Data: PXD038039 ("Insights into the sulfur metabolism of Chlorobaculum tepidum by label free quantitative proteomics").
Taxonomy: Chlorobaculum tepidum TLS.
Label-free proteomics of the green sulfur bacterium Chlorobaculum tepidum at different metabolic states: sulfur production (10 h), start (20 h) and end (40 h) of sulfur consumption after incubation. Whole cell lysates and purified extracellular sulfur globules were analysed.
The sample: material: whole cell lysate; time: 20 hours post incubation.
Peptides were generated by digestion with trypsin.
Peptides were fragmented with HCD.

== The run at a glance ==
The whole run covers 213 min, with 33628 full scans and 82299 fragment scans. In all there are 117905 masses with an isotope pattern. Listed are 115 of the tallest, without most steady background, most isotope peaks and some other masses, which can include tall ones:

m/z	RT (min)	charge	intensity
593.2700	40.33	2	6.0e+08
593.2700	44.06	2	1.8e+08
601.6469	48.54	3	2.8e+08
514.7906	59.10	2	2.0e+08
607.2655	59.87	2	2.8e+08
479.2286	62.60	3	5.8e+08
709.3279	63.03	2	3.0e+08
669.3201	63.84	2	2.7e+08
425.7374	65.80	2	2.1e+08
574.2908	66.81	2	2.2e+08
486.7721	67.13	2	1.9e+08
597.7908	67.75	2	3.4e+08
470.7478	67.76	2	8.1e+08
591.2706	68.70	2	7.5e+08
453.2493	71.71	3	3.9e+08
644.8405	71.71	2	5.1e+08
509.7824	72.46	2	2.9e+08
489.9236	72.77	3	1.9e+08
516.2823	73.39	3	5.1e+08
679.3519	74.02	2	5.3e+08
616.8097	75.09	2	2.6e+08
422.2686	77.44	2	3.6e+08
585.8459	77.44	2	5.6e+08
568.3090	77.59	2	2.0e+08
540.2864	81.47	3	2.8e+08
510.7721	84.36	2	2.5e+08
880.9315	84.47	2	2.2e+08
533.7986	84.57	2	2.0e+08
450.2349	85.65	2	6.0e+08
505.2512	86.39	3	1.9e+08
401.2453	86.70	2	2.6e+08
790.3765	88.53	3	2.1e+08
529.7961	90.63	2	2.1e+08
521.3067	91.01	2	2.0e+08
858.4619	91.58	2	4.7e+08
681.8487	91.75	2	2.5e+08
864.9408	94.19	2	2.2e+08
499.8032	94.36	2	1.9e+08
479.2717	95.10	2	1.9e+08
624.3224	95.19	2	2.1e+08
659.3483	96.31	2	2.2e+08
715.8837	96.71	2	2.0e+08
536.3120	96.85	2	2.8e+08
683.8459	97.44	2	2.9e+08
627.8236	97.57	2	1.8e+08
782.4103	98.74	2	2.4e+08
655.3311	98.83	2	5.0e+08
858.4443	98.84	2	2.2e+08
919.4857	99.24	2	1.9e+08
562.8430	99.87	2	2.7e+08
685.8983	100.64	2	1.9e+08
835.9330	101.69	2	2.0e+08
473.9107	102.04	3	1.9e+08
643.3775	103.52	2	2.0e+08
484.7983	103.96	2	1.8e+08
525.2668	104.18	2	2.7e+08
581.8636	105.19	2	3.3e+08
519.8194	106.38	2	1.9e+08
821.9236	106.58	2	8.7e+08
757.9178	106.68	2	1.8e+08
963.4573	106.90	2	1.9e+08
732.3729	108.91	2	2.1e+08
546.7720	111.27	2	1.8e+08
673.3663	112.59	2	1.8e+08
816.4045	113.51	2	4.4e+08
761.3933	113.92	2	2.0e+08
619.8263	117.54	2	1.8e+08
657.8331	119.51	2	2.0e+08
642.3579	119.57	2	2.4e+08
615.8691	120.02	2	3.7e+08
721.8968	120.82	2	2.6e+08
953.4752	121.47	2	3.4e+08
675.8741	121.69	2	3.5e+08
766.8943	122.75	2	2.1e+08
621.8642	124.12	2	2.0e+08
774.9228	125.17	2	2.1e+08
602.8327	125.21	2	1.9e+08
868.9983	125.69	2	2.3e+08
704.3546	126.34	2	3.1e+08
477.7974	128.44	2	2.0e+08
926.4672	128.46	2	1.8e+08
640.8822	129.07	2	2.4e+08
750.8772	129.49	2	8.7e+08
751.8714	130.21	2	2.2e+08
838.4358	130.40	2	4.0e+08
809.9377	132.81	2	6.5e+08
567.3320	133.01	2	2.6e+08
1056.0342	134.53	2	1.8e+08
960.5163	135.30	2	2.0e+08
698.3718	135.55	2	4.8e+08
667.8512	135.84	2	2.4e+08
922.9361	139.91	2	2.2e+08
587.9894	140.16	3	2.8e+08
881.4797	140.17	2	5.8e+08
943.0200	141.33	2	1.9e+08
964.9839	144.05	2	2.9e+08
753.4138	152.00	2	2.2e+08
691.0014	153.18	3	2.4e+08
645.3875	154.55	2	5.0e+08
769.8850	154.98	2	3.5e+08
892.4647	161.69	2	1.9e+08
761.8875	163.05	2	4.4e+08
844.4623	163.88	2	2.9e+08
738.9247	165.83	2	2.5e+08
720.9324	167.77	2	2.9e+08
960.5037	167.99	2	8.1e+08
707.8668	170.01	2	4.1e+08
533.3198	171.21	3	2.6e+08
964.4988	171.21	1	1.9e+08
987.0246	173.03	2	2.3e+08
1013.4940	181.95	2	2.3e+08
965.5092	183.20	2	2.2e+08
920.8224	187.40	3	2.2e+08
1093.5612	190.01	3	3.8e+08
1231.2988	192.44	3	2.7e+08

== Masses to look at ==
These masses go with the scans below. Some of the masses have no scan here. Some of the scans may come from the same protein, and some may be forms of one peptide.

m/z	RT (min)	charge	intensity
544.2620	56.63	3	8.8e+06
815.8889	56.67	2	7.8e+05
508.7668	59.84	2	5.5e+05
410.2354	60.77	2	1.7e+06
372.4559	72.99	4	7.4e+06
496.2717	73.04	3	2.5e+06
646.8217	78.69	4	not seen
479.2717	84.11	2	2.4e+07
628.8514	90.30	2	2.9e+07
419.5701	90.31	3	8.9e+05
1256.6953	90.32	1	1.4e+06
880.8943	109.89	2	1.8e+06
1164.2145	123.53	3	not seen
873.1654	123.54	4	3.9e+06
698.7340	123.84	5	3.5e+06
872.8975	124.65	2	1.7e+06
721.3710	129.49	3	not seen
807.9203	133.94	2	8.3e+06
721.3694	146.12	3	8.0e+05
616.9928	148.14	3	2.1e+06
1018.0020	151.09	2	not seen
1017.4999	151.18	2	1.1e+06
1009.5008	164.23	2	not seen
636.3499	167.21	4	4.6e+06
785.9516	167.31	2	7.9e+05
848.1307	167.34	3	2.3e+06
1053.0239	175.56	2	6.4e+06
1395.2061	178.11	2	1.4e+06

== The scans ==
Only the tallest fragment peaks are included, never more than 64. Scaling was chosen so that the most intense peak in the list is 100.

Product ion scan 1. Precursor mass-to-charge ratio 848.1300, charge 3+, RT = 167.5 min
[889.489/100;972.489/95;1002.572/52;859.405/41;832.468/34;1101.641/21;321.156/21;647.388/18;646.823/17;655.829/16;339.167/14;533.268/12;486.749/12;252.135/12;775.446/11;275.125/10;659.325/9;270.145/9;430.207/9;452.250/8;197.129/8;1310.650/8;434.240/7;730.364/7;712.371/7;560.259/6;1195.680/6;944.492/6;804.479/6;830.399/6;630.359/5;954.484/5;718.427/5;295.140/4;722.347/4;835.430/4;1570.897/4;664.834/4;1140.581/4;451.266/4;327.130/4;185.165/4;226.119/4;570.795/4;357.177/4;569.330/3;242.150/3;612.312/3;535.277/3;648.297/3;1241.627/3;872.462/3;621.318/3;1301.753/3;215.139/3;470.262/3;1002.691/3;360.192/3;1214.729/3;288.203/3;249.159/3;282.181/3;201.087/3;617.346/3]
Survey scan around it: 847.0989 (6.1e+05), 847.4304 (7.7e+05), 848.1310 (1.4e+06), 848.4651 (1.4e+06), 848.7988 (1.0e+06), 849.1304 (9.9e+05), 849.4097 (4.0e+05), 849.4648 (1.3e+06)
Top hit: HHGEVVAEIPATSLVLGGGAPVYIR
Match confidence: 99%
Source protein: Phosphoribosylformylglycinamidine synthase subunit PurL (purL, Q8KD17)
Assignments: 889.489 [y9] | 972.489 [b9] | 1002.572 [y10] | 859.405 [b8] | 832.468 [y8] | 1101.641 [y11] | 647.388 [y5] | 655.829 [b13-H2O++] | 486.749 [b9++] | 252.135 [PAT-H2O internal] | 775.446 [y7] | 275.125 [b2] | 659.325 [b6] | 270.145 [PAT internal] | 430.207 [b8++] | 197.129 [PV internal] | 1310.650 [b13-H2O] | 434.240 [y3-NH3] | 730.364 [b7] | 712.371 [b14-H2O++] | 560.259 [b5] | 944.492 [a9] | 630.359 [y5-NH3] | 954.484 [b9-H2O] | 718.427 [y6] | 1570.897 [y16] | 664.834 [b13++] | 1140.581 [b11] | 451.266 [y3] | 226.119 [GAP internal] | 570.795 [b11++] | 357.177 [PATS internal] | 569.330 [PATSLV internal] | 612.312 [b12-H2O++] | 535.277 [b10++] | 1241.627 [b12] | 872.462 [y9-NH3] | 621.318 [b12++] | 1301.753 [y13] | 470.262 [PATSL internal] | 360.192 [PVY internal] | 1214.729 [y12] | 288.203 [y2] | 282.181 [IPA internal] | 201.087 [AE internal]

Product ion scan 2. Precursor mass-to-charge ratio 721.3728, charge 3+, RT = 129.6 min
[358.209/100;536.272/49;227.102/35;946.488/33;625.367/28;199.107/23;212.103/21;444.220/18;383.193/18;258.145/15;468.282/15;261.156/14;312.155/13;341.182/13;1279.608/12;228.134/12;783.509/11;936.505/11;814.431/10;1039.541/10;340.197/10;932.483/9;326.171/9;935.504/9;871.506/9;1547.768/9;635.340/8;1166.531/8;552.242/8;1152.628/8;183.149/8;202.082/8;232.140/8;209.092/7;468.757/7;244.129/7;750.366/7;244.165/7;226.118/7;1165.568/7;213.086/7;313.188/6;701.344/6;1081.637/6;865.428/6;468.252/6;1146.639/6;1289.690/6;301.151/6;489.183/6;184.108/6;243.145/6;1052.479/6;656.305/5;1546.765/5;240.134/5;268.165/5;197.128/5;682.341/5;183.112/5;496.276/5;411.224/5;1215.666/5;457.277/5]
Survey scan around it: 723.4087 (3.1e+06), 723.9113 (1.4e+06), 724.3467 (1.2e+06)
Top hit: SGINSVQWHLGEDIPAVPNK isolated at M+1
Match confidence: 90%
Source protein: Aconitate hydratase B (acn, Q8KEY9)
Assignments: 358.209 [y3] | 625.367 [y6] | 258.145 [b3] | 261.156 [y2] | 341.182 [y3-NH3] | 1039.541 [y10] | 340.197 [y3-H2O] | 326.171 [DIP internal] | 1152.628 [y11] | 244.129 [y2-NH3] | 313.188 [y6++] | 1289.690 [y12] | 301.151 [NSV internal] | 243.145 [y2-H2O] | 240.134 [b3-H2O] | 268.165 [PAV internal] | 457.277 [y4]

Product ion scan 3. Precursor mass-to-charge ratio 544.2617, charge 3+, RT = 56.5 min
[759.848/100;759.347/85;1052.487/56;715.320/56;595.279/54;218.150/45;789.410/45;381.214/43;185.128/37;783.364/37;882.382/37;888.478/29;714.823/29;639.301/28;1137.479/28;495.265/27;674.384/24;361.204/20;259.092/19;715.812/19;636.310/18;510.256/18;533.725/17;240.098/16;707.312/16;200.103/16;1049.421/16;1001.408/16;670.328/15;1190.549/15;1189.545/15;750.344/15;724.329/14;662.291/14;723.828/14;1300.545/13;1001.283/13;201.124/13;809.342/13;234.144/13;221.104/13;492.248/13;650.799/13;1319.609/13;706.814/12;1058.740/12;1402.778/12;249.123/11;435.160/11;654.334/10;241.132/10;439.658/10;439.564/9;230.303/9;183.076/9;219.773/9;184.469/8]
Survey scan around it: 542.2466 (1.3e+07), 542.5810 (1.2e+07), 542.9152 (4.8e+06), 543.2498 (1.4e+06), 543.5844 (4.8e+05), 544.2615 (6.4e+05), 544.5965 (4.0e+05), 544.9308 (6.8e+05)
Top hit: LAQEHGLNEEEYAK
Match confidence: 99%
Source protein: Phosphoribosylformylglycinamidine synthase subunit PurL (purL, Q8KD17)
Assignments: 759.848 [y13++ isotope] | 759.347 [y13++] | 1052.487 [y9] | 715.320 [y12-NH3++] | 595.279 [y10++] | 218.150 [y2] | 381.214 [y3] | 185.128 [b2] | 882.382 [y7] | 714.823 [y12-H2O++] | 639.301 [y5] | 259.092 [EE internal] | 636.310 [b6] | 510.256 [y4] | 707.312 [b12++] | 200.103 [AQ internal] | 1190.549 [y10 isotope] | 1189.545 [y10] | 724.329 [y12++ isotope] | 723.828 [y12++] | 201.124 [y2-NH3] | 492.248 [y4-H2O] | 650.799 [y11-H2O++]

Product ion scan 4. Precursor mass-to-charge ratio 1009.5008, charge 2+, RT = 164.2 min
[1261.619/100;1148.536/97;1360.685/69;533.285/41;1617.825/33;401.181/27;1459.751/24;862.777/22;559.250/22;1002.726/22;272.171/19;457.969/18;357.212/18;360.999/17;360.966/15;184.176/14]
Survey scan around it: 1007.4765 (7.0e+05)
Top hit: WDVSAVVIGQVTDDNMLR
Match confidence: 90%
Source protein: Phosphoribosylformylglycinamidine synthase subunit PurL (purL, Q8KD17)
Assignments: 1261.619 [y11] | 1148.536 [y10] | 1360.685 [y12] | 533.285 [y4] | 1617.825 [y15] | 401.181 [b3] | 1459.751 [y13] | 559.250 [b5] | 357.212 [VSAV internal]

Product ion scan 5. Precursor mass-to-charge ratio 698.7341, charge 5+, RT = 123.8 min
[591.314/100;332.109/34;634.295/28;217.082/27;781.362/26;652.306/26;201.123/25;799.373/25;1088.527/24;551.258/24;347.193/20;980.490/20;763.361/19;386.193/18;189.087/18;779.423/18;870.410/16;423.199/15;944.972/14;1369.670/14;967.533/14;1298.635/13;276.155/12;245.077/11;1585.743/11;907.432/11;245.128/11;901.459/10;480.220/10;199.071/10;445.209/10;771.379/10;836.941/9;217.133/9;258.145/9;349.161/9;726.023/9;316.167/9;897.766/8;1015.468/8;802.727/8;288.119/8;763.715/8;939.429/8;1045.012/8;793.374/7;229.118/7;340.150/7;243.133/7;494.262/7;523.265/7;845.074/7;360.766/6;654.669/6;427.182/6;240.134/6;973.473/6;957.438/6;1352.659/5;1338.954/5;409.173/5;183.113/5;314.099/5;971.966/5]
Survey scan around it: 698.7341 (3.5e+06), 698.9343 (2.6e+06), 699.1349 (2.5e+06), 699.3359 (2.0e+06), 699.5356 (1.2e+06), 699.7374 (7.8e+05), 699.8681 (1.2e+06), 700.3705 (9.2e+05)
Top hit: DGIHGATFASEDLSEASEDKRPSVQVGDPFAEK
Match confidence: 99%
Source protein: Phosphoribosylformylglycinamidine synthase subunit PurL (purL, Q8KD17)
Assignments: 591.314 [y5] | 332.109 [SED internal] | 634.295 [b7-H2O] | 217.082 [SE internal] | 781.362 [b8-H2O] | 652.306 [b7] | 201.123 [LS internal] | 799.373 [b8] | 1088.527 [y20++] | 551.258 [b6] | 347.193 [y3] | 980.490 [y18++] | 763.361 [y7] | 189.087 [SE-CO internal] | 779.423 [y14++] | 870.410 [b9] | 423.199 [b4] | 944.972 [y17++] | 276.155 [y2] | 245.077 [ED internal] | 245.128 [PF internal] | 901.459 [y16++] | 480.220 [b5] | 199.071 [SE-H2O internal] | 445.209 [PFAE internal] | 771.379 [a8] | 836.941 [y15++] | 217.133 [PF-CO internal] | 258.145 [a3] | 726.023 [y20+++] | 316.167 [PFA internal] | 897.766 [y25+++] | 288.119 [ASE internal] | 763.715 [y21+++] | 939.429 [b10-H2O] | 1045.012 [y19++] | 229.118 [DL internal] | 494.262 [y4] | 523.265 [a6] | 845.074 [y23+++] | 957.438 [b10] | 183.113 [LS-H2O internal] | 314.099 [SED-H2O internal]

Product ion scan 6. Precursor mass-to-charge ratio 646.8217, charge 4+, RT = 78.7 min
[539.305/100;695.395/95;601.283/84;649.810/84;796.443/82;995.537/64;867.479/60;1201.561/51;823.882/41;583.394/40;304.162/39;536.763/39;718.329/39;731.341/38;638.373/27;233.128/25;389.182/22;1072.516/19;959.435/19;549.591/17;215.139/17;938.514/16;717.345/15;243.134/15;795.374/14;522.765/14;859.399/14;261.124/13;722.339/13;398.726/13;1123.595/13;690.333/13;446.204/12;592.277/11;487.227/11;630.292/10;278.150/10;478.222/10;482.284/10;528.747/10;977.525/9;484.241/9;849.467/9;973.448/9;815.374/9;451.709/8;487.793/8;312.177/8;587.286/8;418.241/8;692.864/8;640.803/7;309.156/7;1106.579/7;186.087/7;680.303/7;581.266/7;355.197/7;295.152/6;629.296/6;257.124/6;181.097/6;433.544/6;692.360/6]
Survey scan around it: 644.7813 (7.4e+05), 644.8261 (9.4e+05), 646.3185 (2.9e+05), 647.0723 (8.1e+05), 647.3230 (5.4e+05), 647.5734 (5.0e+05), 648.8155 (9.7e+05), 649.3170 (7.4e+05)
Top hit: IESHNHPSAVEPYQGAATGVGGIHR
Match confidence: 99%
Source protein: Phosphoribosylformylglycinamidine synthase subunit PurL (purL, Q8KD17)
Assignments: 539.305 [y5] | 695.395 [y7] | 601.283 [b11++] | 649.810 [b12++] | 796.443 [y8] | 995.537 [y11] | 867.479 [y9] | 1201.561 [b11] | 823.882 [b15++] | 536.763 [b10++] | 718.329 [b6] | 731.341 [b13++] | 638.373 [y6] | 233.128 [PY-CO internal] | 389.182 [PYQ internal] | 1072.516 [b10] | 549.591 [b15+++] | 215.139 [a2] | 938.514 [y10] | 243.134 [b2] | 795.374 [b14++] | 859.399 [b16++] | 261.124 [PY internal] | 722.339 [b13-H2O++] | 398.726 [y8++] | 1123.595 [y12] | 690.333 [a6] | 446.204 [PYQG internal] | 592.277 [b11-H2O++] | 487.227 [b9++] | 478.222 [b9-H2O++] | 482.284 [y4] | 977.525 [y11-H2O] | 484.241 [PSAVE internal] | 849.467 [y9-H2O] | 973.448 [b9] | 815.374 [b7] | 451.709 [b8++] | 312.177 [y2] | 692.864 [y14++ isotope] | 640.803 [b12-H2O++] | 1106.579 [y12-NH3] | 186.087 [QG internal] | 581.266 [b5] | 355.197 [PSAV internal] | 295.152 [y2-NH3] | 257.124 [QGA internal] | 433.544 [b12+++] | 692.360 [y14++]

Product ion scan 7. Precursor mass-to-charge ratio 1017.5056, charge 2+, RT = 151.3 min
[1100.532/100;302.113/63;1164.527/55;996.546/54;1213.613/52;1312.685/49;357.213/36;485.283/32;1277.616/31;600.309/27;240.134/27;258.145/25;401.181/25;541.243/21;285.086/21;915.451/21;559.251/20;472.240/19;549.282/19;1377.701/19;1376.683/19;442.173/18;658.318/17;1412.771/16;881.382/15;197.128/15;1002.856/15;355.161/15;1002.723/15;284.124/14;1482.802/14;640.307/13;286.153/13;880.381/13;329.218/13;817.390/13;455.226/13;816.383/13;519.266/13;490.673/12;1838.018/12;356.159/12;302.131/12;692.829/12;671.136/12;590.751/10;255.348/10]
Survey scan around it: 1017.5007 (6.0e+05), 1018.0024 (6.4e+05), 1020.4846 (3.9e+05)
Relative to scan 4, the neutral mass is about 16.01 Da heavier. The peaks in common include scan 4's b3 and b5. Shifted by that mass: that scan's y4 to 549.282, y10 to 1164.527, y11 to 1277.616, y12 to 1376.683.
Top hit: WDVSAVVIGQVTDDNM[Oxidation]LR
Match confidence: 90%
Source protein: Phosphoribosylformylglycinamidine synthase subunit PurL (purL, Q8KD17)
Assignments: 1100.532 [y10-CH4SO] | 302.113 [b2] | 1164.527 [y10] | 1213.613 [y11-CH4SO] | 1312.685 [y12-CH4SO] | 357.213 [VSAV internal] | 485.283 [y4-CH4SO] | 1277.616 [y11] | 600.309 [y5-CH4SO] | 240.134 [VSA-H2O internal] | 258.145 [VSA internal] | 401.181 [b3] | 541.243 [b5-H2O] | 915.451 [y17-H2O++] | 559.251 [b5] | 549.282 [y4] | 1376.683 [y12] | 658.318 [b6] | 640.307 [b6-H2O] | 880.381 [y7] | 817.390 [y7-CH4SO isotope] | 816.383 [y7-CH4SO]

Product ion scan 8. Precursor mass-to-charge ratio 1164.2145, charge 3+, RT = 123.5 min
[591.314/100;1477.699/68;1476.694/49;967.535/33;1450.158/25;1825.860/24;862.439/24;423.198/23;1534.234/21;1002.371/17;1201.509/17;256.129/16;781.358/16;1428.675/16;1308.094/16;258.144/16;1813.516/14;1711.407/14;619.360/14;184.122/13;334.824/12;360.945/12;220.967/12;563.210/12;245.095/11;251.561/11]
Top hit: DGIHGATFASEDLSEASEDKRPSVQVGDPFAEK isolated at M+1
Match confidence: 60%
Source protein: Phosphoribosylformylglycinamidine synthase subunit PurL (purL, Q8KD17), if the peptide is right
Assignments: 591.314 [y5] | 1450.158 [b28++] | 862.439 [y8] | 423.198 [b4] | 1534.234 [y29++] | 1201.509 [b12] | 781.358 [b8-H2O] | 258.144 [a3]

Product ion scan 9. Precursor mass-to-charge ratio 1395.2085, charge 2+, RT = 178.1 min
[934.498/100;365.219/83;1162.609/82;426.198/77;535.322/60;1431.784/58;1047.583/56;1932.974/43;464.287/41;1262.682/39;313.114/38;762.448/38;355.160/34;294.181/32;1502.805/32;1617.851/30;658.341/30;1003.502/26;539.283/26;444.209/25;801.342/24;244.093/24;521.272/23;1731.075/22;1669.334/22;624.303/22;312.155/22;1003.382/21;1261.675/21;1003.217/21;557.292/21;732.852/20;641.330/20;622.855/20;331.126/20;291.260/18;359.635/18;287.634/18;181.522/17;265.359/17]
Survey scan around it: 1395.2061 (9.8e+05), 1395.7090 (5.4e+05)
Top hit: DGASLLTQAGEEN[Deamidated]AGLVDIGDNLAVAFK
Match confidence: 60%
Other candidates: DGASLLTQAGEENAGLVDIGDNLAVAFK isolated at M+1 30%
Source protein: Phosphoribosylformylglycinamidine synthase subunit PurL (purL, Q8KD17)
Assignments (first sequence): 934.498 [y9] | 365.219 [y3] | 1162.609 [y11] | 426.198 [b5-H2O] | 535.322 [y5] | 1431.784 [y14] | 1047.583 [y10] | 464.287 [y4] | 313.114 [b4-H2O] | 762.448 [y7] | 294.181 [y2] | 1617.851 [y16] | 658.341 [b7] | 539.283 [b6-H2O] | 444.209 [b5] | 244.093 [b3] | 1261.675 [y12] | 557.292 [b6] | 331.126 [b4]

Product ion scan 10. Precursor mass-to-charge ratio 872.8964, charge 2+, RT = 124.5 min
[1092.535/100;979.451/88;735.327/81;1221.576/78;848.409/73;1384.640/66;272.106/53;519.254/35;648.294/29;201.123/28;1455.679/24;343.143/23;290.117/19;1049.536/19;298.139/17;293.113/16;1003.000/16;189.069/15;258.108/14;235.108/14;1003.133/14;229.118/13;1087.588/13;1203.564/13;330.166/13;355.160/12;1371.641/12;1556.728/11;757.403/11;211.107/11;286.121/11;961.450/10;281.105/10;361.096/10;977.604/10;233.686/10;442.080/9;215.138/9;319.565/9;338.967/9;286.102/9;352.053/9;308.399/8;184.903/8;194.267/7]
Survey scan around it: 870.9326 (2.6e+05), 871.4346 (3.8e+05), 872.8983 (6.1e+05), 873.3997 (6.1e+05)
Top hit: GMTAYELMLSESQER
Match confidence: 99%
Source protein: Phosphoribosylformylglycinamidine synthase subunit PurL (purL, Q8KD17)
Assignments: 1092.535 [y9] | 979.451 [y8] | 735.327 [y6] | 1221.576 [y10] | 848.409 [y7] | 1384.640 [y11] | 272.106 [b3-H2O] | 519.254 [y4] | 648.294 [y5] | 201.123 [LS internal] | 1455.679 [y12] | 343.143 [b4-H2O] | 290.117 [b3] | 293.113 [YE internal] | 189.069 [b2] | 258.108 [QE internal] | 235.108 [AY internal] | 1203.564 [y10-H2O] | 330.166 [LSE internal] | 1556.728 [y13]

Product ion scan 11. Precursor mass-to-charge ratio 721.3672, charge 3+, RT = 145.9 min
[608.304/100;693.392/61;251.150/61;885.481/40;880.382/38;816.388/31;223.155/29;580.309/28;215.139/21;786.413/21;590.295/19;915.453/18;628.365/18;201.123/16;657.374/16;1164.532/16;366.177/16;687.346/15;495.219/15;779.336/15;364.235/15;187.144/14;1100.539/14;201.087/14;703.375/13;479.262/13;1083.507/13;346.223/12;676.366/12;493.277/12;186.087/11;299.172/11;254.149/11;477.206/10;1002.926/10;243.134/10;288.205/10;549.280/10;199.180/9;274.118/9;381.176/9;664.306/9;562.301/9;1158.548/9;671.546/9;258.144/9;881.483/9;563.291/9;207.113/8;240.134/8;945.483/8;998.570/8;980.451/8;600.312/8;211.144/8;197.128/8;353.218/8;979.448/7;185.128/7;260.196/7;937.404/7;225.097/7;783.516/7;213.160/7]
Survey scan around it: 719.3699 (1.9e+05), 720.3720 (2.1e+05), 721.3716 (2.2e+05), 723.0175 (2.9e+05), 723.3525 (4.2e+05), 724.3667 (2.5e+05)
Against scan 7, this peptide measures about 128.08 Da heavier. The peaks in common include that scan's y4, y7 and y10. Shifted by that mass: that scan's b5 to 687.346 (b6 here), b6 to 786.413 (b7 here).
Top hit: KWDVSAVVIGQVTDDNM[Oxidation]LR
Match confidence: 99%
Source protein: Phosphoribosylformylglycinamidine synthase subunit PurL (purL, Q8KD17)
Assignments: 885.481 [b8] | 880.382 [y7] | 816.388 [y7-CH4SO] | 786.413 [b7] | 915.453 [y17-H2O++] | 1164.532 [y10] | 687.346 [b6] | 779.336 [y6] | 1100.539 [y10-CH4SO] | 299.172 [IGQ internal] | 288.205 [y2] | 549.280 [y4] | 664.306 [y5] | 258.144 [VSA internal] | 240.134 [VSA-H2O internal] | 998.570 [b9] | 980.451 [y8 isotope] | 600.312 [y5-CH4SO] | 979.448 [y8]

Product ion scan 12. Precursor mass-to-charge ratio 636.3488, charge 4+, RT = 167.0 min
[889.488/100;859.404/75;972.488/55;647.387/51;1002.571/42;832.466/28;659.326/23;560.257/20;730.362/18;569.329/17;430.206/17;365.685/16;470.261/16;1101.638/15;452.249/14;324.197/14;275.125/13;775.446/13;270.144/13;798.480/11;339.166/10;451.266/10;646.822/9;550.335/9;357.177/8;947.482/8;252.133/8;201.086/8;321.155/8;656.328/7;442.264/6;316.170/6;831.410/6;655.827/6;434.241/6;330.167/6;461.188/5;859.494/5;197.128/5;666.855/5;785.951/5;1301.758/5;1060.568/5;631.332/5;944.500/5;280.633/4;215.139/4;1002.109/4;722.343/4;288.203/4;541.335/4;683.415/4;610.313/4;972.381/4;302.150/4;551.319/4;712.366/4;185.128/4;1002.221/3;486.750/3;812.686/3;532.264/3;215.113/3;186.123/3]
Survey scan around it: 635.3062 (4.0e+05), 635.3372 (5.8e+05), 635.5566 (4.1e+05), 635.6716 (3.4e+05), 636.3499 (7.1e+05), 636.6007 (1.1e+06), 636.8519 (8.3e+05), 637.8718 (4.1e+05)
Same neutral mass as scan 1, in a different charge state. The peaks in common include scan 1's y3, y5, y7, y8, y9, y10, y11 and y13.
Top hit: HHGEVVAEIPATSLVLGGGAPVYIR
Match confidence: 99%
Source protein: Phosphoribosylformylglycinamidine synthase subunit PurL (purL, Q8KD17)
Assignments: 889.488 [y9] | 859.404 [b8] | 972.488 [b9] | 647.387 [y5] | 1002.571 [y10] | 832.466 [y8] | 659.326 [b6] | 560.257 [b5] | 730.362 [b7] | 569.329 [PATSLV internal] | 430.206 [b8++] | 365.685 [b7++] | 470.261 [PATSL internal] | 1101.638 [y11] | 324.197 [y5++] | 275.125 [b2] | 775.446 [y7] | 270.144 [PAT internal] | 451.266 [y3] | 550.335 [y4] | 357.177 [PATS internal] | 252.133 [PAT-H2O internal] | 201.086 [AE internal] | 656.328 [b13-H2O++ isotope] | 831.410 [a8] | 655.827 [b13-H2O++] | 434.241 [y3-NH3] | 330.167 [b6++] | 461.188 [b4] | 197.128 [PV internal] | 785.951 [y16++] | 1301.758 [y13] | 631.332 [a6] | 944.500 [a9] | 280.633 [b5++] | 288.203 [y2] | 551.319 [y11++] | 486.750 [b9++] | 532.264 [a5]

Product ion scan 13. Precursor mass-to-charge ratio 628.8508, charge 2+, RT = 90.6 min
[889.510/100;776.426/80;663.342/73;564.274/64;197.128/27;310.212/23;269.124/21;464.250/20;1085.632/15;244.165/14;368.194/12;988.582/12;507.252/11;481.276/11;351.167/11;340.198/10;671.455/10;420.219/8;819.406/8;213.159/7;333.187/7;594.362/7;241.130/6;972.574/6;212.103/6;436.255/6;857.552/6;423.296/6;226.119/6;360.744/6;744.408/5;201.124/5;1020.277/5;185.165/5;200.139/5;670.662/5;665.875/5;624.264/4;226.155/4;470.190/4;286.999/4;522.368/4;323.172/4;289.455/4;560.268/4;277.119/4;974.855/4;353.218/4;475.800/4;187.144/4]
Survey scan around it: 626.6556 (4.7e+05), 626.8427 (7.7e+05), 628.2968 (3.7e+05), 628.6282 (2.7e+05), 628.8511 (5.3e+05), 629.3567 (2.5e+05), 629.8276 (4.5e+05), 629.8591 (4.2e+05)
Top hit: GNPVLIVGSSTGR
Match confidence: 99%
Source protein: Phosphoribosylformylglycinamidine synthase subunit PurL (purL, Q8KD17)
Assignments: 889.510 [y9] | 776.426 [y8] | 663.342 [y7] | 564.274 [y6] | 197.128 [PV internal] | 310.212 [PVL internal] | 269.124 [b3] | 464.250 [b5-NH3] | 1085.632 [y11] | 368.194 [b4] | 988.582 [y10] | 507.252 [y5] | 481.276 [b5] | 351.167 [b4-NH3] | 340.198 [a4] | 420.219 [y4] | 213.159 [VL internal] | 333.187 [y3] | 594.362 [b6] | 241.130 [a3] | 212.103 [NP internal] | 436.255 [y9-H2O++] | 423.296 [PVLI internal] | 185.165 [VL-CO internal] | 522.368 [PVLIV internal] | 323.172 [y7-H2O++]

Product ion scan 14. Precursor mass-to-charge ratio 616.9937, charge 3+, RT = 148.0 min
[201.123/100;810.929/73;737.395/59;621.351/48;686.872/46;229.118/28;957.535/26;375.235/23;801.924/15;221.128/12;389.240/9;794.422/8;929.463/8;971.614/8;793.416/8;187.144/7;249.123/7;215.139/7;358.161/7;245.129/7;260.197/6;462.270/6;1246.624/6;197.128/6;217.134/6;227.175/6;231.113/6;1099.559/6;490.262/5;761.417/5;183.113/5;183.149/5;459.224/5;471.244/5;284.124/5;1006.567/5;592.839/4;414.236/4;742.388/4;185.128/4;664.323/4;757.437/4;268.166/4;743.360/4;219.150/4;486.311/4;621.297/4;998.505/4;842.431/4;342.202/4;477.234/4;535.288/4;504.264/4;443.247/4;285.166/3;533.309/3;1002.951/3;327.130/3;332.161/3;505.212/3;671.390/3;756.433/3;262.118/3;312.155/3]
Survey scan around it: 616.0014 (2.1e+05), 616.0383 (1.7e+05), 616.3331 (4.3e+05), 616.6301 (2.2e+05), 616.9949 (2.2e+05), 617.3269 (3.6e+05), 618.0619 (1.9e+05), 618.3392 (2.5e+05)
Top hit: DIFTMGARPVASLDSLR
Match confidence: 99%
Source protein: Phosphoribosylformylglycinamidine synthase subunit PurL (purL, Q8KD17)
Assignments: 201.123 [a2] | 810.929 [y15++] | 737.395 [y14++] | 621.351 [y12++] | 686.872 [y13++] | 229.118 [b2] | 957.535 [y9] | 375.235 [y3] | 801.924 [y15-H2O++] | 221.128 [FT-CO internal] | 249.123 [FT internal] | 1246.624 [b12] | 197.128 [PV internal] | 231.113 [FT-H2O internal] | 490.262 [y4] | 761.417 [y7] | 459.224 [b4-H2O] | 592.839 [y11++] | 268.166 [PVA internal] | 477.234 [b4] | 285.166 [GAR internal]

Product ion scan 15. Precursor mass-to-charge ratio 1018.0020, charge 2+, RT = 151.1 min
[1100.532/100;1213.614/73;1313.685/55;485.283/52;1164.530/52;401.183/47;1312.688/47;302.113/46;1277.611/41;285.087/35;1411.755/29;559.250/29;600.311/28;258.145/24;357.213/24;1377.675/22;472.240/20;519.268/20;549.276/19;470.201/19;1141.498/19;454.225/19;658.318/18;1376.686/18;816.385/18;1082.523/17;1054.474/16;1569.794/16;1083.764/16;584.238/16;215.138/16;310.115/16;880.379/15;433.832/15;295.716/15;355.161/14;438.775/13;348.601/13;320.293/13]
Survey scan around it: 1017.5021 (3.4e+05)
Top hit: WDVSAVVIGQVTDDNM[Oxidation]LR isolated at M+1
Match confidence: 90%
Source protein: Phosphoribosylformylglycinamidine synthase subunit PurL (purL, Q8KD17)
Assignments: 1100.532 [y10-CH4SO] | 1213.614 [y11-CH4SO] | 1313.685 [y12-CH4SO isotope] | 485.283 [y4-CH4SO] | 1164.530 [y10] | 401.183 [b3] | 1312.688 [y12-CH4SO] | 302.113 [b2] | 1277.611 [y11] | 1411.755 [y13-CH4SO] | 559.250 [b5] | 600.311 [y5-CH4SO] | 258.145 [VSA internal] | 357.213 [VSAV internal] | 549.276 [y4] | 470.201 [b4-H2O] | 658.318 [b6] | 1376.686 [y12] | 816.385 [y7-CH4SO] | 880.379 [y7]

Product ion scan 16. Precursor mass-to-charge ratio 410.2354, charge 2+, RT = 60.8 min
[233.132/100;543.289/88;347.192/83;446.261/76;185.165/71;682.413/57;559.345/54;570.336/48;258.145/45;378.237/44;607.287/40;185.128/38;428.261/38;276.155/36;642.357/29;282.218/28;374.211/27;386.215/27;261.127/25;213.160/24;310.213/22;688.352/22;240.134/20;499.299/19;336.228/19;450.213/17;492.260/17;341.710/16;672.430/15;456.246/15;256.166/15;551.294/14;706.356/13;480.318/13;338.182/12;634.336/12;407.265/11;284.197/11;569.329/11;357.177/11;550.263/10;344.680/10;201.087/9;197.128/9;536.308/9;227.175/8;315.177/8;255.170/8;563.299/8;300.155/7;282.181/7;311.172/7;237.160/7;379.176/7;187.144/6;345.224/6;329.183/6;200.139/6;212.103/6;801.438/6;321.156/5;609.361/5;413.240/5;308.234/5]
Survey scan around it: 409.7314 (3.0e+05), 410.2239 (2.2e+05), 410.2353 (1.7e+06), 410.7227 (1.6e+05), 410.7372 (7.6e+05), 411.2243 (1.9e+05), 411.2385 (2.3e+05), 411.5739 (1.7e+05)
Top hit: M[Oxidation]LIVAEK
Match confidence: 99%
Source protein: Phosphoribosylformylglycinamidine synthase subunit PurL (purL, Q8KD17)
Assignments: 233.132 [a2] | 347.192 [y3] | 446.261 [y4] | 559.345 [y5] | 258.145 [y2-H2O] | 378.237 [precursor-CH4SO++] | 276.155 [y2] | 374.211 [b3] | 261.127 [b2] | 310.213 [b3-CH4SO] | 672.430 [y6] | 480.318 [b5-CH4SO] | 284.197 [IVA internal] | 197.128 [b2-CH4SO] | 300.155 [VAE internal] | 329.183 [y3-H2O] | 609.361 [b6-CH4SO] | 413.240 [IVAE internal]

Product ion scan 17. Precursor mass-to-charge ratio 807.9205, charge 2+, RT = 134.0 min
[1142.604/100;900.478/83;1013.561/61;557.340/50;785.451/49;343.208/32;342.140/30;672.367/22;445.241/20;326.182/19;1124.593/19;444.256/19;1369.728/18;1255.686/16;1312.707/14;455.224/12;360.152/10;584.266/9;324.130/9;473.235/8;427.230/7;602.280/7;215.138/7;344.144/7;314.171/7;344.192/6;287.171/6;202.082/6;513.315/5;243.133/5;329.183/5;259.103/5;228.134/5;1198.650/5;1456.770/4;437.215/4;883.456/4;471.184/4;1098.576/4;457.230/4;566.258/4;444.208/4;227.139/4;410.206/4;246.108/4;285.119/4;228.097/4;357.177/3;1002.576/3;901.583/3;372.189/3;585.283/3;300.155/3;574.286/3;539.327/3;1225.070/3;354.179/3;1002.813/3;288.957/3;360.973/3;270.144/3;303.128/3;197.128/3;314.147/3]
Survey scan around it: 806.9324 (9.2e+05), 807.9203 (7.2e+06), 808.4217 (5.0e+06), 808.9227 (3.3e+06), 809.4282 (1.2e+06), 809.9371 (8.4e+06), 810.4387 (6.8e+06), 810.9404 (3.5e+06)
Top hit: TGSGGIEIDLDLTPAR
Match confidence: 99%
Source protein: Phosphoribosylformylglycinamidine synthase subunit PurL (purL, Q8KD17)
Assignments: 1142.604 [y10] | 900.478 [y8] | 1013.561 [y9] | 557.340 [y5] | 785.451 [y7] | 343.208 [y3] | 342.140 [b5-H2O] | 672.367 [y6] | 445.241 [a6] | 326.182 [y3-NH3] | 1124.593 [y10-H2O] | 444.256 [y4] | 1369.728 [y13] | 1255.686 [y11] | 1312.707 [y12] | 455.224 [b6-H2O] | 360.152 [b5] | 584.266 [b7-H2O] | 473.235 [b6] | 427.230 [y4-NH3] | 602.280 [b7] | 215.138 [LT internal] | 344.144 [DLD internal] | 202.082 [GSG internal] | 243.133 [IE internal] | 259.103 [GSGG internal] | 228.134 [GGI internal] | 1456.770 [y14] | 883.456 [y8-NH3] | 457.230 [IDLD internal] | 246.108 [b3] | 285.119 [b4-H2O] | 228.097 [b3-H2O] | 357.177 [GGIE internal] | 300.155 [GIE internal] | 574.286 [a7] | 539.327 [y5-H2O] | 270.144 [TPA internal] | 303.128 [b4] | 197.128 [LT-H2O internal]

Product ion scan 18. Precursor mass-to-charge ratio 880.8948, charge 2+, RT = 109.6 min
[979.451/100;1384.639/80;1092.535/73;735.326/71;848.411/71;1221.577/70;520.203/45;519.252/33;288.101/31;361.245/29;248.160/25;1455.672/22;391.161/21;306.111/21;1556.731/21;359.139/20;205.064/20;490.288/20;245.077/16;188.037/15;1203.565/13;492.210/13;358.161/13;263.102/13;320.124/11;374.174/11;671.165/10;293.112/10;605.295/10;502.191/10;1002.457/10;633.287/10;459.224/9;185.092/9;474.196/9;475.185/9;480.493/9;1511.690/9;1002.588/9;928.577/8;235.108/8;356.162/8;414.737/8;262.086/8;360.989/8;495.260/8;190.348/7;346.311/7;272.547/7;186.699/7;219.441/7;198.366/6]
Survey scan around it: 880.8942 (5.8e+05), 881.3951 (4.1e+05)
Relative to scan 10, the neutral mass is about 16.00 Da heavier. Recurring here: scan 10's y6, y7, y8, y9, y10, y11, y12 and y13. Shifted by that mass: that scan's b2 to 205.064, b3 to 306.111.
Top hit: GM[Oxidation]TAYELMLSESQER
Match confidence: 99%
Source protein: Phosphoribosylformylglycinamidine synthase subunit PurL (purL, Q8KD17)
Assignments: 979.451 [y8] | 1384.639 [y11] | 1092.535 [y9] | 735.326 [y6] | 848.411 [y7] | 1221.577 [y10] | 519.252 [y4] | 288.101 [b3-H2O] | 1455.672 [y12] | 306.111 [b3] | 1556.731 [y13] | 359.139 [b4-H2O] | 205.064 [b2] | 1203.565 [y10-H2O] | 374.174 [ELM internal] | 293.112 [YE internal] | 235.108 [AY internal] | 356.162 [ELM-H2O internal]

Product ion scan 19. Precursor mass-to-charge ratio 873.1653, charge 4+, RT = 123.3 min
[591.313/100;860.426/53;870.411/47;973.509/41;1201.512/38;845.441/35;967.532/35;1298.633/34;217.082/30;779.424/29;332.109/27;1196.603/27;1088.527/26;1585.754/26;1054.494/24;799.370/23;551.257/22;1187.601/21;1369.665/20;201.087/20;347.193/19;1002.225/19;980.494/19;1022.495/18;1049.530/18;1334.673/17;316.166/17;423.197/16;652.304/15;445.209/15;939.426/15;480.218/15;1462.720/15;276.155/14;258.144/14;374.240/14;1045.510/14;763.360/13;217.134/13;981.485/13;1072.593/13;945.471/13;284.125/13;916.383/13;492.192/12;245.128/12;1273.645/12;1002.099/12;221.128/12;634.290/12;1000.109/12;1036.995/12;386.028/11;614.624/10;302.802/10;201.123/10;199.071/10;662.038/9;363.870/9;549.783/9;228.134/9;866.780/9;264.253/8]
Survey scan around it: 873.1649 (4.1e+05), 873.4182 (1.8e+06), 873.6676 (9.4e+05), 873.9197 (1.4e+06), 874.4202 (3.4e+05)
Same neutral mass as scan 5, in a different charge state. The peaks in common include scan 5's b9, y2, y3, y5, y7, y14++, y18++ and y20++.
Top hit: DGIHGATFASEDLSEASEDKRPSVQVGDPFAEK
Match confidence: 90%
Source protein: Phosphoribosylformylglycinamidine synthase subunit PurL (purL, Q8KD17)
Assignments: 591.313 [y5] | 870.411 [b9] | 1201.512 [b12] | 779.424 [y14++] | 332.109 [SED internal] | 1088.527 [y20++] | 799.370 [b8] | 551.257 [b6] | 347.193 [y3] | 980.494 [y18++] | 316.166 [PFA internal] | 423.197 [b4] | 652.304 [b7] | 445.209 [PFAE internal] | 939.426 [b10-H2O] | 480.218 [b5] | 276.155 [y2] | 258.144 [a3] | 763.360 [y7] | 1273.645 [y12] | 634.290 [b7-H2O]
Probable co-eluting peptide: AETEQDVLGNWENLK (2+, m/z 873.42): 201.087 [b2] | 374.240 [y3] | 860.426 [y7] | 973.509 [y8] | 1187.601 [y10]

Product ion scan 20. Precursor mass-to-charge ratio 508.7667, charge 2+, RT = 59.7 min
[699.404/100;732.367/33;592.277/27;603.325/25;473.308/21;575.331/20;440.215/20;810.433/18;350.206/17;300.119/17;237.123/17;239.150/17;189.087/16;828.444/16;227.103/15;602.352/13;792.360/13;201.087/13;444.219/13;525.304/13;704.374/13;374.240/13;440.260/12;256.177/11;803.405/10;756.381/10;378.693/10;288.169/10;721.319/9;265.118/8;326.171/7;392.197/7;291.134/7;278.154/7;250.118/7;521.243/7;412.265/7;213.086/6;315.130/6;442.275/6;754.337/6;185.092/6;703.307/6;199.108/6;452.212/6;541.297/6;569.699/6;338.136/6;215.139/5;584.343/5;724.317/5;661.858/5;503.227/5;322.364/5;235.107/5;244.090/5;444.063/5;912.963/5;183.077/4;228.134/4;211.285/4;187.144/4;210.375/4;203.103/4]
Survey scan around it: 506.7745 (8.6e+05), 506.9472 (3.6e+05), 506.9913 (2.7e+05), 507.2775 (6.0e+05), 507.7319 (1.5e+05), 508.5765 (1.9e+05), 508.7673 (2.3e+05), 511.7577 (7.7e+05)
Top hit: STEPEVNLK
Match confidence: 99%
Source protein: Phosphoribosylformylglycinamidine synthase subunit PurL (purL, Q8KD17)
Assignments: 699.404 [y6] | 473.308 [y4] | 440.215 [PEVN internal] | 810.433 [y7-H2O] | 350.206 [y6++] | 300.119 [b3-H2O] | 189.087 [b2] | 828.444 [y7] | 602.352 [y5] | 374.240 [y3] | 326.171 [PEV internal] | 584.343 [y5-H2O]

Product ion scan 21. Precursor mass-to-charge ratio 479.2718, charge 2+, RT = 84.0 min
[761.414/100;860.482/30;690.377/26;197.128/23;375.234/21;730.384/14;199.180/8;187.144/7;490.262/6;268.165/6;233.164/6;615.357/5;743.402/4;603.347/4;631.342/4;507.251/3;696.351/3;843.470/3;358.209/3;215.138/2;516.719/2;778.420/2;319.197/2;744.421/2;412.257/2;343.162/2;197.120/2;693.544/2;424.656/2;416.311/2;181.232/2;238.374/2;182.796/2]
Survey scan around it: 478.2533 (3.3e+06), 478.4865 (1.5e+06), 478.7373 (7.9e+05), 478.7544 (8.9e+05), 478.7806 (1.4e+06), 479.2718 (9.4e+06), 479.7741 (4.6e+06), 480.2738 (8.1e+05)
Compared with scan 14, the neutral mass is about 891.43 Da lighter. Recurring here: that scan's y3, y4 and y7.
Top hit: PVASLDSLR
Match confidence: 99%
Source protein: Phosphoribosylformylglycinamidine synthase subunit PurL (purL, Q8KD17)
Assignments: 761.414 [y7] | 860.482 [y8] | 690.377 [y6] | 197.128 [b2] | 375.234 [y3] | 490.262 [y4] | 268.165 [b3] | 743.402 [y7-H2O] | 603.347 [y5] | 358.209 [y3-NH3]

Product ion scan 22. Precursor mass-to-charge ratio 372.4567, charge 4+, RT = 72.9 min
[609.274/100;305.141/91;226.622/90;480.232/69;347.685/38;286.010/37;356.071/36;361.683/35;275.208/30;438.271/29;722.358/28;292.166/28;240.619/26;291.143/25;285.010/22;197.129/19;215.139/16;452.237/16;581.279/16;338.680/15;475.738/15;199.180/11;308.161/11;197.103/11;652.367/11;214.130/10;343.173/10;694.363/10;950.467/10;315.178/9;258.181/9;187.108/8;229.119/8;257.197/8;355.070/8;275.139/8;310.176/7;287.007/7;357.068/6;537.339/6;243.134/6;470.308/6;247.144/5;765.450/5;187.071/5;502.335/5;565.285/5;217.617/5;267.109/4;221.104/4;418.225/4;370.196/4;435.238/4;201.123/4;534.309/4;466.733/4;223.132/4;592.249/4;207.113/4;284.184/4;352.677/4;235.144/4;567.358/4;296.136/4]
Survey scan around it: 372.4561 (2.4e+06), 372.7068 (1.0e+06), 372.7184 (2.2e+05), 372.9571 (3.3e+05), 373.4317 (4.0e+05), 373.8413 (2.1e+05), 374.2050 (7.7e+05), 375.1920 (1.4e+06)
Top hit: GREHEIIDVYKK
Match confidence: 99%
Source protein: Phosphoribosylformylglycinamidine synthase subunit PurL (purL, Q8KD17)
Assignments: 609.274 [b5] | 305.141 [b5++] | 480.232 [b4] | 361.683 [b6++] | 275.208 [y2] | 438.271 [y3] | 722.358 [b6] | 292.166 [YK internal] | 240.619 [b4++] | 215.139 [EI-CO internal] | 452.237 [a4] | 581.279 [a5] | 475.738 [b8++] | 197.103 [b2-NH3] | 652.367 [y5] | 214.130 [b2] | 343.173 [b3] | 694.363 [a6] | 950.467 [b8] | 315.178 [a3] | 258.181 [y2-NH3] | 229.119 [ID internal] | 257.197 [y2-H2O] | 537.339 [y4] | 243.134 [EI internal] | 765.450 [y6] | 267.109 [EH internal] | 418.225 [b7++] | 201.123 [ID-CO internal] | 466.733 [b8-H2O++] | 592.249 [b5-NH3] | 352.677 [b6-H2O++] | 296.136 [b5-H2O++]

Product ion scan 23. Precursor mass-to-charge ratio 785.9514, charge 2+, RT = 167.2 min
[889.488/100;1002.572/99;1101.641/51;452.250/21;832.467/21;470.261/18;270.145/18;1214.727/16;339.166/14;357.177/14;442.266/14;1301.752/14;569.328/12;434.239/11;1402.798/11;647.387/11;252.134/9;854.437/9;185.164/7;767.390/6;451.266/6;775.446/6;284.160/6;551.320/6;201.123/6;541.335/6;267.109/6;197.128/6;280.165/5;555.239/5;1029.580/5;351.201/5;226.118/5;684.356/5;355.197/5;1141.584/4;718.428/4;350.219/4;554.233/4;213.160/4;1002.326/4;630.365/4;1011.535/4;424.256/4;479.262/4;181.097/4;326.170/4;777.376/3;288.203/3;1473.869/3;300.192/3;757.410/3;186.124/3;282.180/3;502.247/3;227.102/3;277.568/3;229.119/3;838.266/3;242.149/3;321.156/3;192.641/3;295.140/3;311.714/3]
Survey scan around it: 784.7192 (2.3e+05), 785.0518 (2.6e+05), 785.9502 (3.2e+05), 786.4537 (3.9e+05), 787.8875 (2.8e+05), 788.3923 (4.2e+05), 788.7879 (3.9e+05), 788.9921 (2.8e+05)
Compared with scan 12, the neutral mass is about 971.48 Da lighter. The peaks in common include scan 12's y5, y7, y8, y9, y10, y11, y11++ and y13.
Top hit: PATSLVLGGGAPVYIR
Match confidence: 99%
Source protein: Phosphoribosylformylglycinamidine synthase subunit PurL (purL, Q8KD17)
Assignments: 889.488 [y9] | 1002.572 [y10] | 1101.641 [y11] | 452.250 [b5-H2O] | 832.467 [y8] | 470.261 [b5] | 270.145 [b3] | 1214.727 [y12] | 339.166 [b4-H2O] | 357.177 [b4] | 442.266 [a5] | 1301.752 [y13] | 569.328 [b6] | 434.239 [y3-NH3] | 1402.798 [y14] | 647.387 [y5] | 252.134 [b3-H2O] | 185.164 [LV-CO internal] | 451.266 [y3] | 775.446 [y7] | 551.320 [y11++] | 201.123 [SL internal] | 541.335 [a6] | 197.128 [PV internal] | 226.118 [GAP internal] | 718.428 [y6] | 213.160 [LV internal] | 630.365 [y5-NH3] | 288.203 [y2] | 300.192 [SLV internal] | 282.180 [SLV-H2O internal] | 242.149 [a3]

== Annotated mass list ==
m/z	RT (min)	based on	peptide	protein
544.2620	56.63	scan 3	LAQEHGLNEEEYAK	purL
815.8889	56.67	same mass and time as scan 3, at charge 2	LAQEHGLNEEEYAK	purL
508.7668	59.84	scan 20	STEPEVNLK	purL
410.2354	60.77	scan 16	M[Oxidation]LIVAEK	purL
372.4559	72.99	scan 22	GREHEIIDVYKK	purL
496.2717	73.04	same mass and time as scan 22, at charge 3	GREHEIIDVYKK	purL
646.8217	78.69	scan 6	IESHNHPSAVEPYQGAATGVGGIHR	purL
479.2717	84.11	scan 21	PVASLDSLR	purL
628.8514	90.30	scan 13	GNPVLIVGSSTGR	purL
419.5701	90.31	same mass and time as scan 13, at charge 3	GNPVLIVGSSTGR	purL
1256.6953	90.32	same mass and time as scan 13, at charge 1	GNPVLIVGSSTGR	purL
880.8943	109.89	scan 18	GM[Oxidation]TAYELMLSESQER	purL
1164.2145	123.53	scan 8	DGIHGATFASEDLSEASEDKRPSVQVGDPFAEK isolated at M+1 (uncertain)	purL, if the peptide is right
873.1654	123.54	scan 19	DGIHGATFASEDLSEASEDKRPSVQVGDPFAEK	purL
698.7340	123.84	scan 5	DGIHGATFASEDLSEASEDKRPSVQVGDPFAEK	purL
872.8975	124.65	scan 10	GMTAYELMLSESQER	purL
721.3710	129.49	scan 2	SGINSVQWHLGEDIPAVPNK isolated at M+1	acn
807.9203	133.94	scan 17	TGSGGIEIDLDLTPAR	purL
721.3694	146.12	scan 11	KWDVSAVVIGQVTDDNM[Oxidation]LR	purL
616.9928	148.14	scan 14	DIFTMGARPVASLDSLR	purL
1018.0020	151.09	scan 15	WDVSAVVIGQVTDDNM[Oxidation]LR isolated at M+1	purL
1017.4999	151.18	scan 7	WDVSAVVIGQVTDDNM[Oxidation]LR	purL
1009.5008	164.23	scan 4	WDVSAVVIGQVTDDNMLR	purL
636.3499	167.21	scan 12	HHGEVVAEIPATSLVLGGGAPVYIR	purL
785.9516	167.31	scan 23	PATSLVLGGGAPVYIR	purL
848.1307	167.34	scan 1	HHGEVVAEIPATSLVLGGGAPVYIR	purL
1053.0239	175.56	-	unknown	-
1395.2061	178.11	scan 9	DGASLLTQAGEEN[Deamidated]AGLVDIGDNLAVAFK (uncertain)	purL

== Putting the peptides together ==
- Scans 1, 3, 4, 5, 6, 7, 9, 10, 11, 12, 13, 14, 15, 16, 17, 18, 19, 20, 21, 22 and 23: 16 peptides of Phosphoribosylformylglycinamidine synthase subunit PurL (purL, Q8KD17). These scans cover residues 2-24, 64-133, 203-248, 289-304, 307-358 and 361-385 of its 759 residues. Scan 8 may belong here too.